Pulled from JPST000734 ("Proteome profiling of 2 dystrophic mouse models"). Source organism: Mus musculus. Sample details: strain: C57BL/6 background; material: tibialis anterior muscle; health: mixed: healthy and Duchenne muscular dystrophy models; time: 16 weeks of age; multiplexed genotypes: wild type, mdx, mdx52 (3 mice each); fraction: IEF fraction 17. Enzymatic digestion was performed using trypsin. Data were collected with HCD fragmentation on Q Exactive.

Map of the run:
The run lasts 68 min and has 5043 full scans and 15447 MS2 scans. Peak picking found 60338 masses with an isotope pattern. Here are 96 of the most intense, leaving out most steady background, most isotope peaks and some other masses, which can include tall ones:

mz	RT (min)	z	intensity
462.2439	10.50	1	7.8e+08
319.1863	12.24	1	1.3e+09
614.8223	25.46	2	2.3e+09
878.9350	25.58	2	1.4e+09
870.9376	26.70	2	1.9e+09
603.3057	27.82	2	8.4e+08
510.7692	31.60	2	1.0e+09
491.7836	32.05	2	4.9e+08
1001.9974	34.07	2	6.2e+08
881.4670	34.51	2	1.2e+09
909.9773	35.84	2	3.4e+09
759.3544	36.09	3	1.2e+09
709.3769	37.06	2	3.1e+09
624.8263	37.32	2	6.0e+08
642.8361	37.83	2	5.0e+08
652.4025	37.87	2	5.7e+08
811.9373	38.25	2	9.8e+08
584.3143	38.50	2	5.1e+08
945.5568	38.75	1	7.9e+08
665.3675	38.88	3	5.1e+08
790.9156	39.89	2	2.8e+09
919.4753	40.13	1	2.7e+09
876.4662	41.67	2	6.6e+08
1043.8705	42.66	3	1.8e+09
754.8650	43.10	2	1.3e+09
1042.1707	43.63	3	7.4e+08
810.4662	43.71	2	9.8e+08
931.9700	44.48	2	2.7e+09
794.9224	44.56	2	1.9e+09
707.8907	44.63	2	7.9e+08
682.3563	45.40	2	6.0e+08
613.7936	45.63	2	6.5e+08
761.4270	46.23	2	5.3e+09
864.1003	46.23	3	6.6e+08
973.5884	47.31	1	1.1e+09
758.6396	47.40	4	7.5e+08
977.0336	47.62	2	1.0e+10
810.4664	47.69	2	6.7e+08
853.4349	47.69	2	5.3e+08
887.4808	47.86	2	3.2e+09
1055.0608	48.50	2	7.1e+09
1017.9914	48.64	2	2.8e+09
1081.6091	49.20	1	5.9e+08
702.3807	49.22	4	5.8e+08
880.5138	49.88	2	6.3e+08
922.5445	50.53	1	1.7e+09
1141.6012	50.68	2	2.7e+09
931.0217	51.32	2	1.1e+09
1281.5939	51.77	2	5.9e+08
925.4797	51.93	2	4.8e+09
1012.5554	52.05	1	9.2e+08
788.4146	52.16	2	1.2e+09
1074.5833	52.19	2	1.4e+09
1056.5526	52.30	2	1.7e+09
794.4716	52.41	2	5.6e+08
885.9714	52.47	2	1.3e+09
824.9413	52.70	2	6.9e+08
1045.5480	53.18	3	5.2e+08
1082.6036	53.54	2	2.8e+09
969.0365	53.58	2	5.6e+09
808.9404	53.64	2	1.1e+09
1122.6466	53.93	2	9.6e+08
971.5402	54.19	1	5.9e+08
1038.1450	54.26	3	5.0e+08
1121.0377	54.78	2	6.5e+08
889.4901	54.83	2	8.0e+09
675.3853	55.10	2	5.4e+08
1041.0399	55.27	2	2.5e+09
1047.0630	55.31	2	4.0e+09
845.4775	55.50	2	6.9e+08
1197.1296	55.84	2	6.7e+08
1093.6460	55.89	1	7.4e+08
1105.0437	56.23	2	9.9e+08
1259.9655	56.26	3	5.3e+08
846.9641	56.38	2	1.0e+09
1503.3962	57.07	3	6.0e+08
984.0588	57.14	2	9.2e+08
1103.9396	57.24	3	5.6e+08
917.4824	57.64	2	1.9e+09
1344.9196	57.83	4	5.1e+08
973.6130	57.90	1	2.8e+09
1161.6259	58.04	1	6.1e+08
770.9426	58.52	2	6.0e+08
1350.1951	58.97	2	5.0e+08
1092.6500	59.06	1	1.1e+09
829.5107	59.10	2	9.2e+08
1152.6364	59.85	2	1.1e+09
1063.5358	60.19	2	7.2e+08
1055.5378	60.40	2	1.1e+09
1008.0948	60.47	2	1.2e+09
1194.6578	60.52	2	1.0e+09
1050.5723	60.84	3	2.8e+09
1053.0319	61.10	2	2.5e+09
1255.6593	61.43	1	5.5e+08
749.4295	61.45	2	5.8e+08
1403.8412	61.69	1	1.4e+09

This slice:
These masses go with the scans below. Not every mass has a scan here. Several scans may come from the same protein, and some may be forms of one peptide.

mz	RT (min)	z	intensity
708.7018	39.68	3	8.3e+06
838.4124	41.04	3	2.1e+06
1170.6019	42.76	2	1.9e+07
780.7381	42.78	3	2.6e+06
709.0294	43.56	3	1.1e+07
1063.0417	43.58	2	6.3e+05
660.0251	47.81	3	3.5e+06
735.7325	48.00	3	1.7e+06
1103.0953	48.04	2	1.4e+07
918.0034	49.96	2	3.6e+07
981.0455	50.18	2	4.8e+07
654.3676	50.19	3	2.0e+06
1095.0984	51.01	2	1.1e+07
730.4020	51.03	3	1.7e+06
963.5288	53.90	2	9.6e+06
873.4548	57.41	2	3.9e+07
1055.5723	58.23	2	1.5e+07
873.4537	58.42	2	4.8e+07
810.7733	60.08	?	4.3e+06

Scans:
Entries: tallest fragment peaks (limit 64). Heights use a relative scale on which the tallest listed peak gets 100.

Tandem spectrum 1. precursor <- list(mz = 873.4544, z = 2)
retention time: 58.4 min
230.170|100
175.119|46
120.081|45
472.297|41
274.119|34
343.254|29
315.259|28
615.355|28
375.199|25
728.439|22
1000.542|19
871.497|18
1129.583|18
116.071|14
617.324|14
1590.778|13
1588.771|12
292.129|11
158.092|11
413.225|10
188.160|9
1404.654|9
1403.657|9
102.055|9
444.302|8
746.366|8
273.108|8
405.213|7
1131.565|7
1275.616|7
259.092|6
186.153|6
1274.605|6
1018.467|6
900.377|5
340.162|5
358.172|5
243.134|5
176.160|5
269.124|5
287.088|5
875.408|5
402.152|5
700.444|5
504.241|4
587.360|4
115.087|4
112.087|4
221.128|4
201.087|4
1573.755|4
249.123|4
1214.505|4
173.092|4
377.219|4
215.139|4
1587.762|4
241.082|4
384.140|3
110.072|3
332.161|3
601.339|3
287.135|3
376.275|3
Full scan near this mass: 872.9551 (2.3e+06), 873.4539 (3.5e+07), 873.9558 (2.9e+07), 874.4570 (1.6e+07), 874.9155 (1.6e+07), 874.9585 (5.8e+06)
Top candidate: (+229.16)-IEE(+14.02)LE(+14.02)EEIEAER (low) / (+229.16)-IEE(+14.02)LE(+14.02)EELEAER (low)
Leucine and isoleucine cannot be told apart here.
Protein: Myosin-4 (Myh4, Q5SX39) (or a close relative)
Peak annotations for the first candidate: 102.055 Imm-E, 112.087 Imm-R-NH3, 158.092 y1-NH3, 173.092 EA-CO internal, 175.119 y1, 201.087 EA internal, 215.139 EI-CO internal, 230.170 whole tag, 241.082 EE-H2O internal, 243.134 EI internal, 259.092 EE internal, 273.108 EE(+14.02) internal, 287.135 y2-NH3, 315.259 a1, 343.254 b1, 358.172 y3-NH3, 375.199 y3, 384.140 E(+14.02)EE-H2O internal, 402.152 E(+14.02)EE internal, 444.302 a2, 472.297 b2, 504.241 y4, 587.360 a3, 615.355 b3, 617.324 y5, 700.444 a4, 728.439 b4, 746.366 y6, 871.497 b5, 875.408 y7, 1000.542 b6, 1018.467 y8, 1129.583 b7, 1274.605 y10, 1275.616 y10 M+1, 1403.657 y11, 1404.654 y11 M+1

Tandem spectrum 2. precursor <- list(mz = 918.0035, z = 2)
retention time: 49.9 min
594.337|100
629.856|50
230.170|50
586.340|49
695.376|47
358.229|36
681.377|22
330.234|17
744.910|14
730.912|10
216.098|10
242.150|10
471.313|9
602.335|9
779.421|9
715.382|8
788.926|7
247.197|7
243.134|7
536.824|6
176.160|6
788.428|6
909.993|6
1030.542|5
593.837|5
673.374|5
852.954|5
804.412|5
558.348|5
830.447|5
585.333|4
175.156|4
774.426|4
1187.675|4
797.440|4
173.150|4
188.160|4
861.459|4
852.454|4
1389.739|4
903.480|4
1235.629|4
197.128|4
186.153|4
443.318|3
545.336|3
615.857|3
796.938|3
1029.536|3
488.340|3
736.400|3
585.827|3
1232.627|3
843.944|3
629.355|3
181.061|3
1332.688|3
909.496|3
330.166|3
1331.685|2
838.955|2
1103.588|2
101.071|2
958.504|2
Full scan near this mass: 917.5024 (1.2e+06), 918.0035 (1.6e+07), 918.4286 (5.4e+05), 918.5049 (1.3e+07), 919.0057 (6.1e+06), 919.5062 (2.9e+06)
Top candidate: (+229.16)-QLDEK(+229.16)DAMVSQL (very high)
Protein: Myosin-4 (Myh4, Q5SX39)
Peak annotations: 101.071 Imm-Q, 216.098 SQ internal, 230.170 whole tag, 242.150 y2-H2O, 243.134 y2-NH3, 330.166 y3-NH3, 330.234 a1, 358.229 b1, 443.318 a2, 471.313 b2, 558.348 a3, 585.333 b6-H2O++, 585.827 b6-NH3++, 586.340 b3, 594.337 b6++, 602.335 DEK(+229.16) internal, 629.856 b7++, 673.374 EK(+229.16)DA internal, 695.376 b8++, 715.382 b4, 736.400 b9-NH3++, 744.910 b9++, 779.421 b10-H2O++, 788.428 b10++, 788.926 b10++ M+1, 843.944 b11-NH3++, 852.454 b11++, 852.954 b11++ M+1, 909.496 precursor-NH3++, 909.993 precursor-NH3++ M+1, 1103.588 y8-NH3, 1187.675 b6, 1389.739 b8

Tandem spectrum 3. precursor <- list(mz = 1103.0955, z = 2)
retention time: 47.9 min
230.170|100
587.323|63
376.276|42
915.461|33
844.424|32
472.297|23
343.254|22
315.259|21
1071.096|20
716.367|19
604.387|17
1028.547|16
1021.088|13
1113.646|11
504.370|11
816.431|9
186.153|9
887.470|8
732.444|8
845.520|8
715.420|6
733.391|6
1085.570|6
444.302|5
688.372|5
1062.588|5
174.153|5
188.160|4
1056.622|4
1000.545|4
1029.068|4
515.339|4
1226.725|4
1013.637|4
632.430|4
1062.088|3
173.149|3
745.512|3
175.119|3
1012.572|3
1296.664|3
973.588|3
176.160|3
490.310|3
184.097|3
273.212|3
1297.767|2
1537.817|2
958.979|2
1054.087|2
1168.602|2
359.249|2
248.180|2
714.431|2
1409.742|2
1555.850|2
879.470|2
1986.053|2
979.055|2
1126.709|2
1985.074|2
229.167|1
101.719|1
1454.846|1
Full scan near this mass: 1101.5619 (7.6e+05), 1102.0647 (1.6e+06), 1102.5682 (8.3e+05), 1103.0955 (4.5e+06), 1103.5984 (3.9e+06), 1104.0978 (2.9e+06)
Top candidate: (+229.16)-IEDEQALGM(+15.99)QLQK(+100.02)K(+229.16) (high)
Protein: Myosin-4 (Myh4, Q5SX39) (or a close relative)
Peak annotations: 230.170 whole tag, 315.259 a1, 343.254 b1, 359.249 y1-NH3, 376.276 y1, 444.302 a2, 472.297 b2, 587.323 b3, 604.387 y2, 688.372 a4, 714.431 y3-H2O, 715.420 y3-NH3, 716.367 b4, 732.444 y3, 816.431 a5, 844.424 b5, 887.470 a6, 915.461 b6, 973.588 y5, 1000.545 a7, 1028.547 b7, 1056.622 y6-CH4SO, 1071.096 precursor-CH4SO++, 1085.570 b8, 1113.646 y7-CH4SO, 1168.602 b9-CH4SO, 1226.725 y8-CH4SO, 1296.664 b10-CH4SO, 1297.767 y9-CH4SO, 1409.742 b11-CH4SO

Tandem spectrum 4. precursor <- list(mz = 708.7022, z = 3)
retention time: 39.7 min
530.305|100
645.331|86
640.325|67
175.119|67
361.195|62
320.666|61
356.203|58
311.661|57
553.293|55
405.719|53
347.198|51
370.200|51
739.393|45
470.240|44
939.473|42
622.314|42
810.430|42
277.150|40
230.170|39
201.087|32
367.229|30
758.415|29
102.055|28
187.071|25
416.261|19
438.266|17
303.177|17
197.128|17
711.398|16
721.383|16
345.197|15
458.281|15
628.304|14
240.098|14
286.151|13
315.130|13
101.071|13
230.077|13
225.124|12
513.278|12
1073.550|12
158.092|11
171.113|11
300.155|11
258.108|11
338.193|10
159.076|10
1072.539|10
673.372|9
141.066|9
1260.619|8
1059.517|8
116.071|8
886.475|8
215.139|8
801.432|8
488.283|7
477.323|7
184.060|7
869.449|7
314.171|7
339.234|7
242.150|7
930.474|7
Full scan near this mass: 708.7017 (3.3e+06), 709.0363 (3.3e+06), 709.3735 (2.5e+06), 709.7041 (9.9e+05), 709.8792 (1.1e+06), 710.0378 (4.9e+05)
Top candidate: (+229.16)-HADSVAELGEQIDNLQR (very high)
Protein: Myosin-4 (Myh4, Q5SX39) (or a close relative)
Peak annotations: 101.071 Imm-Q, 102.055 Imm-E, 158.092 y1-NH3, 159.076 AD-CO internal, 171.113 VA internal, 175.119 y1, 187.071 AD internal, 201.087 AE internal, 230.077 DN internal, 230.170 whole tag, 240.098 EQ-H2O internal, 242.150 QI internal, 258.108 EQ internal, 277.150 b3++, 286.151 y2-NH3, 300.155 VAE internal, 303.177 y2, 311.661 b4-H2O++, 314.171 AEL internal, 315.130 GEQ internal, 320.666 b4++, 339.234 a1, 361.195 b5-H2O++, 367.229 b1, 370.200 b5++, 405.719 b6++, 416.261 y3, 438.266 b2, 470.240 b7++, 513.278 y4-NH3, 530.305 y4, 553.293 b3, 622.314 b4-H2O, 628.304 y5-NH3, 640.325 b4, 645.331 y5, 711.398 a5, 721.383 b5-H2O, 739.393 b5, 758.415 y6, 810.430 b6, 869.449 y7-NH3, 886.475 y7, 939.473 b7, 1072.539 y9, 1073.550 y9 M+1

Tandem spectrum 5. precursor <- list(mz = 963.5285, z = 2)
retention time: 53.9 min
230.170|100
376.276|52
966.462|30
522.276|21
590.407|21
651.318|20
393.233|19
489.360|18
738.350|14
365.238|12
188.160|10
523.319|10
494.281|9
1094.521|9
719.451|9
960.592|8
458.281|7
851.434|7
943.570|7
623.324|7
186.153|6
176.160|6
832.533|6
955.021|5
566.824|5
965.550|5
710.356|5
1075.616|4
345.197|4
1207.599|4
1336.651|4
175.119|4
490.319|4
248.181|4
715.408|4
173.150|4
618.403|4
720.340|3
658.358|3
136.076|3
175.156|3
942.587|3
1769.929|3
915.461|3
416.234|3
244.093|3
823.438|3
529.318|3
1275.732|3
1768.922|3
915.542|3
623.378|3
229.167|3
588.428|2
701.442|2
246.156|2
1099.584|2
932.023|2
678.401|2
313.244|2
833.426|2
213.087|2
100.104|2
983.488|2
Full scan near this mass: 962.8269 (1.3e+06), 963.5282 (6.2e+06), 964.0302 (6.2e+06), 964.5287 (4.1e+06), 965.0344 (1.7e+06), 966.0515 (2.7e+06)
Top candidate: (+229.16)-YEESLDQLETLK(+229.16) (very high)
Protein: Myosin-4 (Myh4, Q5SX39) (or a close relative)
Peak annotations: 136.076 Imm-Y, 230.170 whole tag, 244.093 DQ internal, 365.238 a1, 376.276 y1, 393.233 b1, 489.360 y2, 494.281 a2, 522.276 b2, 590.407 y3, 623.324 a3, 651.318 b3, 701.442 y4-H2O, 710.356 a4, 719.451 y4, 720.340 b4-H2O, 738.350 b4, 823.438 a5, 832.533 y5, 833.426 b5-H2O, 851.434 b5, 942.587 y6-H2O, 943.570 y6-NH3, 955.021 precursor-NH3++, 960.592 y6, 966.462 b6, 1075.616 y7, 1094.521 b7, 1207.599 b8, 1275.732 y9, 1336.651 b9

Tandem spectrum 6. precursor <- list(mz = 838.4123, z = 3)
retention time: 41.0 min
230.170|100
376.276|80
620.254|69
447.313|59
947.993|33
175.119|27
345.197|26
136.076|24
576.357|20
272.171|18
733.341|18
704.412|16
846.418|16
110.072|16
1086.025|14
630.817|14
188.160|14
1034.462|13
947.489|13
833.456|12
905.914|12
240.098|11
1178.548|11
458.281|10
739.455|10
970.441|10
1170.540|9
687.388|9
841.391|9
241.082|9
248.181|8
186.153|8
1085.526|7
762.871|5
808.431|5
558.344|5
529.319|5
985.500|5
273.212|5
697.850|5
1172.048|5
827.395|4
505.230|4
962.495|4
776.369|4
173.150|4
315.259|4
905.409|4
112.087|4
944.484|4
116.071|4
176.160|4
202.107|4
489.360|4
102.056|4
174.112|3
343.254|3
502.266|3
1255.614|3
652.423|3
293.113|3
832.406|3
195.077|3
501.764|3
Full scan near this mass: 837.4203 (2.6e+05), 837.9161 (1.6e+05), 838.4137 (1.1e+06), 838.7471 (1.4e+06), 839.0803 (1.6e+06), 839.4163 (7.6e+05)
Top candidate: (+229.16)-DC(+57.02)DLLREQYEEEQEAK(+229.16) (very high)
Protein: Myosin-4 (Myh4, Q5SX39) (or a close relative)
Peak annotations: 102.056 Imm-E, 112.087 Imm-R-NH3, 136.076 Imm-Y, 230.170 whole tag, 293.113 YE internal, 345.197 b1, 376.276 y1, 447.313 y2, 501.764 b6++, 502.266 b6++ M+1, 505.230 b2, 558.344 y3-H2O, 576.357 y3, 620.254 b3, 687.388 y4-NH3, 704.412 y4, 733.341 b4, 776.369 b10++, 832.406 precursor-H2O+++, 833.456 y5, 846.418 b5, 905.409 b12++, 944.484 y6-H2O, 947.489 y13++, 962.495 y6, 985.500 b6-NH3

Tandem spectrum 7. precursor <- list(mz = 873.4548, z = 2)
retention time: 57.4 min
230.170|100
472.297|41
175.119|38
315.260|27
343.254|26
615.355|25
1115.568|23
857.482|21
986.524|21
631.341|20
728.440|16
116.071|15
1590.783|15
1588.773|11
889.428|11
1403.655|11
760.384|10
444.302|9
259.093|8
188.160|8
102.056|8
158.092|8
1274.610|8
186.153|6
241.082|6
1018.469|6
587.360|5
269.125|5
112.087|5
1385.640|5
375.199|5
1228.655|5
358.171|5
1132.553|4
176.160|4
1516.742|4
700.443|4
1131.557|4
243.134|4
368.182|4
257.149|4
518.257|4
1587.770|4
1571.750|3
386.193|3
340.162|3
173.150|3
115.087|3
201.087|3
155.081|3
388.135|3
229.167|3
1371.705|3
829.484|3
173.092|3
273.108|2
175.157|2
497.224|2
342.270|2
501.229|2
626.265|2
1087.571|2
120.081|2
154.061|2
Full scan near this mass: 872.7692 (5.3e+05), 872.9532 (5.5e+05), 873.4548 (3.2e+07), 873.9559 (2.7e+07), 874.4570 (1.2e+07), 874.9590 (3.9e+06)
Top candidate: (+229.16)-IEE(+14.02)LEEEIE(+14.02)AER (low) / (+229.16)-IEE(+14.02)LEEELE(+14.02)AER (low)
Leucine and isoleucine cannot be told apart here.
Protein: Myosin-4 (Myh4, Q5SX39) (or a close relative)
Peak annotations for the first candidate: 102.056 Imm-E, 112.087 Imm-R-NH3, 158.092 y1-NH3, 173.092 AE-CO internal, 175.119 y1, 201.087 AE internal, 230.170 whole tag, 241.082 EE-H2O internal, 243.134 LE internal, 257.149 E(+14.02)L internal, 259.093 EE internal, 273.108 EE(+14.02) internal, 315.260 a1, 343.254 b1, 358.171 y3-NH3, 368.182 EE(+14.02)L-H2O internal, 375.199 y3, 386.193 EE(+14.02)L internal, 388.135 EEE internal, 444.302 a2, 472.297 b2, 501.229 y4-NH3, 518.257 y4, 587.360 a3, 615.355 b3, 631.341 y5, 700.443 a4, 728.440 b4, 760.384 y6, 829.484 a5, 857.482 b5, 889.428 y7, 986.524 b6, 1018.469 y8, 1087.571 a7, 1115.568 b7, 1131.557 y9, 1132.553 y9 M+1, 1228.655 b8, 1274.610 y10, 1371.705 b9, 1385.640 y11-H2O, 1403.655 y11

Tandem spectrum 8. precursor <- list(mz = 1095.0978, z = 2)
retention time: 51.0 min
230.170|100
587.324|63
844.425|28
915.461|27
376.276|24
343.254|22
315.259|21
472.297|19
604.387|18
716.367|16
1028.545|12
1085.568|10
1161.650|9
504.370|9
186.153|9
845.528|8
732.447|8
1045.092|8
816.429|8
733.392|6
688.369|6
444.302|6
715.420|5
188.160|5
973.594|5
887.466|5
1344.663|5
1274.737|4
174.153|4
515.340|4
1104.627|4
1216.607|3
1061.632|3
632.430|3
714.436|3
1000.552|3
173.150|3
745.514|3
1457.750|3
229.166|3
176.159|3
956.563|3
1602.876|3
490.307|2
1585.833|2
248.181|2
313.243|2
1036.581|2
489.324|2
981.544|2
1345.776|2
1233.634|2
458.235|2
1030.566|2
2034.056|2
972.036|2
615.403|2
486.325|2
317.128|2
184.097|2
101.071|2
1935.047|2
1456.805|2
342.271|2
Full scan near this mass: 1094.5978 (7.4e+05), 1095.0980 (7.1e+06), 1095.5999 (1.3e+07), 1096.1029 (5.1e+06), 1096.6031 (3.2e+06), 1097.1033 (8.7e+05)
Compared with scan 3, the neutral mass is about 16.00 Da lighter. Shared peaks include scan 3's b5, b6, b7, b8, y1, y2, y3 and y5.
Top candidate: (+229.16)-IEDEQALGMQLQK(+100.02)K(+229.16) (high)
Protein: Myosin-4 (Myh4, Q5SX39) (or a close relative)
Peak annotations: 101.071 Imm-Q, 230.170 whole tag, 315.259 a1, 317.128 GMQ internal, 343.254 b1, 376.276 y1, 444.302 a2, 472.297 b2, 587.324 b3, 604.387 y2, 688.369 a4, 714.436 y3-H2O, 715.420 y3-NH3, 716.367 b4, 732.447 y3, 816.429 a5, 844.425 b5, 845.528 y4, 887.466 a6, 915.461 b6, 956.563 y5-NH3, 973.594 y5, 1000.552 a7, 1028.545 b7, 1085.568 b8, 1104.627 y6, 1161.650 y7, 1216.607 b9, 1274.737 y8, 1344.663 b10, 1345.776 y9, 1456.805 y10-NH3, 1457.750 b11, 1602.876 y11

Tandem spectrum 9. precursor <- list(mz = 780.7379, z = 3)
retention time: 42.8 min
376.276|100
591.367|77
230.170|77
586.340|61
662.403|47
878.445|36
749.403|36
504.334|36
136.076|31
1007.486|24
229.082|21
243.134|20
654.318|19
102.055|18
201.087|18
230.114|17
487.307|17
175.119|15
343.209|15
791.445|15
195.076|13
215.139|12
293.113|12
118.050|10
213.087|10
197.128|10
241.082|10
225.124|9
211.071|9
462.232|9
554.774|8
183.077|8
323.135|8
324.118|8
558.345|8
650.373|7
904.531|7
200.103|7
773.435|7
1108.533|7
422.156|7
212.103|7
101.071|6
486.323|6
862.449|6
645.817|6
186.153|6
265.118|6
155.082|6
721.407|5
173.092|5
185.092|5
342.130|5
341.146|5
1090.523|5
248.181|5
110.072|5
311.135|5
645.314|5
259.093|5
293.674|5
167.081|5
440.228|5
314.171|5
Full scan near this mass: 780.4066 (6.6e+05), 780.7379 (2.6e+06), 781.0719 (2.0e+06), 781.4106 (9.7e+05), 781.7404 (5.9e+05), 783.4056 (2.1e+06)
Top candidate: (+229.16)-QK(+100.02)YEETQAELEASQK(+229.16) (high)
Protein: Myosin-4 (Myh4, Q5SX39)
Peak annotations: 101.071 Imm-Q, 102.055 Imm-E, 136.076 Imm-Y, 173.092 AE-CO internal, 183.077 AE-H2O internal, 200.103 QA internal, 201.087 AE internal, 212.103 TQ-H2O internal, 215.139 EL-CO internal, 225.124 EL-H2O internal, 230.114 TQ internal, 230.170 whole tag, 241.082 EE-H2O internal, 243.134 EL internal, 259.093 EE internal, 265.118 YE-CO internal, 293.113 YE internal, 293.674 b2++, 314.171 AEL internal, 376.276 y1, 422.156 YEE internal, 486.323 y2-H2O, 487.307 y2-NH3, 504.334 y2, 554.774 b6++, 558.345 a2, 586.340 b2, 591.367 y3, 645.314 b8-H2O++, 645.817 b8-H2O++ M+1, 654.318 b8++, 662.403 y4, 721.407 a3, 749.403 b3, 773.435 y5-H2O, 791.445 y5, 878.445 b4, 904.531 y6, 1007.486 b5, 1090.523 b6-H2O, 1108.533 b6

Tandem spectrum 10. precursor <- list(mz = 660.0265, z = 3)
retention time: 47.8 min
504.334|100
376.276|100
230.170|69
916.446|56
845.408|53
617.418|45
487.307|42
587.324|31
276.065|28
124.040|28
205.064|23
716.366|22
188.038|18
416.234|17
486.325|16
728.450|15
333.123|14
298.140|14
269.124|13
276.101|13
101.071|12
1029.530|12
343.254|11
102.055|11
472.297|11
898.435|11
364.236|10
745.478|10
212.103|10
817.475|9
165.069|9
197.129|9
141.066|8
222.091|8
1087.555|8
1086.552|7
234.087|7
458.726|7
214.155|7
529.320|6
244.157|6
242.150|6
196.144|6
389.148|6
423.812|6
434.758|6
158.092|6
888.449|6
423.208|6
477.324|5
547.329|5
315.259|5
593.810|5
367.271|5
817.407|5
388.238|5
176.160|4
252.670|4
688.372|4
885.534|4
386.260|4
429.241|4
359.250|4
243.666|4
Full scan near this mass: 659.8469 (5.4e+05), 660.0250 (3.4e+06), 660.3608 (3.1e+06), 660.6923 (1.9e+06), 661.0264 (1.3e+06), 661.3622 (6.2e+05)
Compared with scan 3, this peptide measures about 227.12 Da lighter. Recurring here: scan 3's b1, b2, b3, b4 and y1.
Top candidate: (+229.16)-IEDEQ(+0.98)ALGM(+15.99)QLQK(+229.16) (very high)
Protein: Myosin-4 (Myh4, Q5SX39) (or a close relative)
Peak annotations: 101.071 Imm-Q, 102.055 Imm-E, 205.064 GM(+15.99) internal, 214.155 QL-CO internal, 230.170 whole tag, 242.150 QL internal, 244.157 y2-NH3++, 252.670 y2++, 276.101 M(+15.99)Q internal, 315.259 a1, 333.123 GM(+15.99)Q internal, 343.254 b1, 359.250 y1-NH3, 376.276 y1, 472.297 b2, 486.325 y2-H2O, 487.307 y2-NH3, 504.334 y2, 587.324 b3, 617.418 y3, 688.372 a4, 716.366 b4, 728.450 y4-NH3, 745.478 y4, 845.408 b5, 885.534 y6-CH4SO, 888.449 a6, 898.435 b6-H2O, 916.446 b6, 1029.530 b7, 1086.552 b8, 1087.555 b8 M+1

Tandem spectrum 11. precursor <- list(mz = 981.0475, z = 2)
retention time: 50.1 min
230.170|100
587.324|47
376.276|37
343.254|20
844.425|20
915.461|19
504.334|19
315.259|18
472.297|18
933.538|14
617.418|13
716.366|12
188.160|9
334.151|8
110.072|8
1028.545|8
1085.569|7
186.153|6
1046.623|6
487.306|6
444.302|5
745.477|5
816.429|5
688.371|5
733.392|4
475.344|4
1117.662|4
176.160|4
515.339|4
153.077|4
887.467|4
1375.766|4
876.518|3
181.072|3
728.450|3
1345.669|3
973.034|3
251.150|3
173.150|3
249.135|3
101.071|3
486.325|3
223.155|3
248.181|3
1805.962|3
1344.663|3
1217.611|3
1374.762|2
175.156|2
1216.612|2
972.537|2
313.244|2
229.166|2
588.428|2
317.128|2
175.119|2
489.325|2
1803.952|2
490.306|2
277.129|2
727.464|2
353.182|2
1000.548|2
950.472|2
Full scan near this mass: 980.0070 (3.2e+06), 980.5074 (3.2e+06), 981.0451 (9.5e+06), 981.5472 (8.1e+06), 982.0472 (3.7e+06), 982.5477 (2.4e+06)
Relative to scan 10, the neutral mass is about 16.98 Da lighter. The peaks in common include that scan's b1, b2, b3, b4, y1, y2, y3 and y4.
Top candidate: (+229.16)-IEDEQALGMQLQK(+229.16) (very high)
Protein: Myosin-4 (Myh4, Q5SX39) (or a close relative)
Peak annotations: 101.071 Imm-Q, 230.170 whole tag, 315.259 a1, 317.128 GMQ internal, 343.254 b1, 376.276 y1, 444.302 a2, 472.297 b2, 486.325 y2-H2O, 487.306 y2-NH3, 504.334 y2, 587.324 b3, 617.418 y3, 688.371 a4, 716.366 b4, 727.464 y4-H2O, 728.450 y4-NH3, 745.477 y4, 816.429 a5, 844.425 b5, 876.518 y5, 887.467 a6, 915.461 b6, 933.538 y6, 972.537 precursor-NH3++, 973.034 precursor-NH3++ M+1, 1000.548 a7, 1028.545 b7, 1046.623 y7, 1085.569 b8, 1117.662 y8, 1216.612 b9, 1217.611 b9 M+1, 1344.663 b10, 1345.669 b10 M+1, 1374.762 y10, 1375.766 y10 M+1

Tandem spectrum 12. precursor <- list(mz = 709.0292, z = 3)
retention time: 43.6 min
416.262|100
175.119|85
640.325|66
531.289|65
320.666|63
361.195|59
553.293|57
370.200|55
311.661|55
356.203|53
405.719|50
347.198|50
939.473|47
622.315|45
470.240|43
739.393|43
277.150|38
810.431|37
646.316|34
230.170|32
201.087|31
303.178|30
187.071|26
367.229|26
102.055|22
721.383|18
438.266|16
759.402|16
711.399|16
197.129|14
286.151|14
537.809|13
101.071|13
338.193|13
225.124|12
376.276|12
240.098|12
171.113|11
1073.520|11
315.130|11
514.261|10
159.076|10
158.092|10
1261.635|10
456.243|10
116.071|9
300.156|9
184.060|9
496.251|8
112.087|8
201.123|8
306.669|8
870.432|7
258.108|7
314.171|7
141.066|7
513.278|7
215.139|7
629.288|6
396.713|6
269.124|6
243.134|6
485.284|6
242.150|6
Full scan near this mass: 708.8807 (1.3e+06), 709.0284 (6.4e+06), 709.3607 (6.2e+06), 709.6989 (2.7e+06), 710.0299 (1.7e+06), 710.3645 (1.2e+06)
Compared with scan 4, this peptide measures about 0.98 Da heavier. Recurring here: scan 4's b5++, b6, b6++, b7, b7++, y1, y2 and y3. Shifted by that mass: that scan's y4 to 531.289, y5 to 646.316, y6 to 759.402, y9 to 1073.520.
Top candidate: (+229.16)-HADSVAELGEQIDN(+0.98)LQR (very high)
Protein: Myosin-4 (Myh4, Q5SX39) (or a close relative)
Peak annotations: 101.071 Imm-Q, 102.055 Imm-E, 112.087 Imm-R-NH3, 158.092 y1-NH3, 159.076 AD-CO internal, 171.113 VA internal, 175.119 y1, 187.071 AD internal, 201.087 AE internal, 215.139 EL-CO internal, 225.124 EL-H2O internal, 230.170 whole tag, 240.098 EQ-H2O internal, 242.150 QI internal, 243.134 EL internal, 258.108 EQ internal, 277.150 b3++, 286.151 y2-NH3, 300.156 VAE internal, 303.178 y2, 311.661 b4-H2O++, 314.171 AEL internal, 315.130 GEQ internal, 320.666 b4++, 361.195 b5-H2O++, 367.229 b1, 370.200 b5++, 396.713 b6-H2O++, 405.719 b6++, 416.262 y3, 438.266 b2, 470.240 b7++, 513.278 y4-H2O, 514.261 y4-NH3, 531.289 y4, 553.293 b3, 622.315 b4-H2O, 629.288 y5-NH3, 640.325 b4, 646.316 y5, 711.399 a5, 721.383 b5-H2O, 739.393 b5, 759.402 y6, 810.431 b6, 870.432 y7-NH3, 939.473 b7, 1073.520 y9

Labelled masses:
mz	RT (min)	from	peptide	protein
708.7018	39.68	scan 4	(+229.16)-HADSVAELGEQIDNLQR	Myh4 (or a close relative)
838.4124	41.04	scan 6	(+229.16)-DC(+57.02)DLLREQYEEEQEAK(+229.16)	Myh4 (or a close relative)
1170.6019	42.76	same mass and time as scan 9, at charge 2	(+229.16)-QK(+100.02)YEETQAELEASQK(+229.16)	Myh4
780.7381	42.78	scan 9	(+229.16)-QK(+100.02)YEETQAELEASQK(+229.16)	Myh4
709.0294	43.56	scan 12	(+229.16)-HADSVAELGEQIDN(+0.98)LQR	Myh4 (or a close relative)
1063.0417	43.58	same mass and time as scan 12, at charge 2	(+229.16)-HADSVAELGEQIDN(+0.98)LQR	Myh4 (or a close relative)
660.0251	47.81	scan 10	(+229.16)-IEDEQ(+0.98)ALGM(+15.99)QLQK(+229.16)	Myh4 (or a close relative)
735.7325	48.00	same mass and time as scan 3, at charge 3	(+229.16)-IEDEQALGM(+15.99)QLQK(+100.02)K(+229.16)	Myh4 (or a close relative)
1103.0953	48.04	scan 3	(+229.16)-IEDEQALGM(+15.99)QLQK(+100.02)K(+229.16)	Myh4 (or a close relative)
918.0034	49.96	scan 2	(+229.16)-QLDEK(+229.16)DAMVSQL	Myh4
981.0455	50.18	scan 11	(+229.16)-IEDEQALGMQLQK(+229.16)	Myh4 (or a close relative)
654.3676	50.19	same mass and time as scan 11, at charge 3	(+229.16)-IEDEQALGMQLQK(+229.16)	Myh4 (or a close relative)
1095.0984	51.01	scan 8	(+229.16)-IEDEQALGMQLQK(+100.02)K(+229.16)	Myh4 (or a close relative)
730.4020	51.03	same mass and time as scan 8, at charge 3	(+229.16)-IEDEQALGMQLQK(+100.02)K(+229.16)	Myh4 (or a close relative)
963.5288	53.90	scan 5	(+229.16)-YEESLDQLETLK(+229.16)	Myh4 (or a close relative)
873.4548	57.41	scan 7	(+229.16)-IEE(+14.02)LEEEIE(+14.02)AER (I or L uncertain)	Myh4 (or a close relative)
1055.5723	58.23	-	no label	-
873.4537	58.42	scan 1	(+229.16)-IEE(+14.02)LE(+14.02)EEIEAER (I or L uncertain)	Myh4 (or a close relative)
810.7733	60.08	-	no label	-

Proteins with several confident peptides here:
- Scans 1, 2, 3, 4, 5, 6, 7, 8, 9, 10, 11 and 12: 8 peptides of Myosin-4 (Myh4, Q5SX39). These scans cover residues 1098-1111, 1119-1130, 1200-1216, 1294-1305, 1343-1358, 1462-1476 and 1492-1503 of its 1939 residues. 6 of the peptides could also come from a close relative.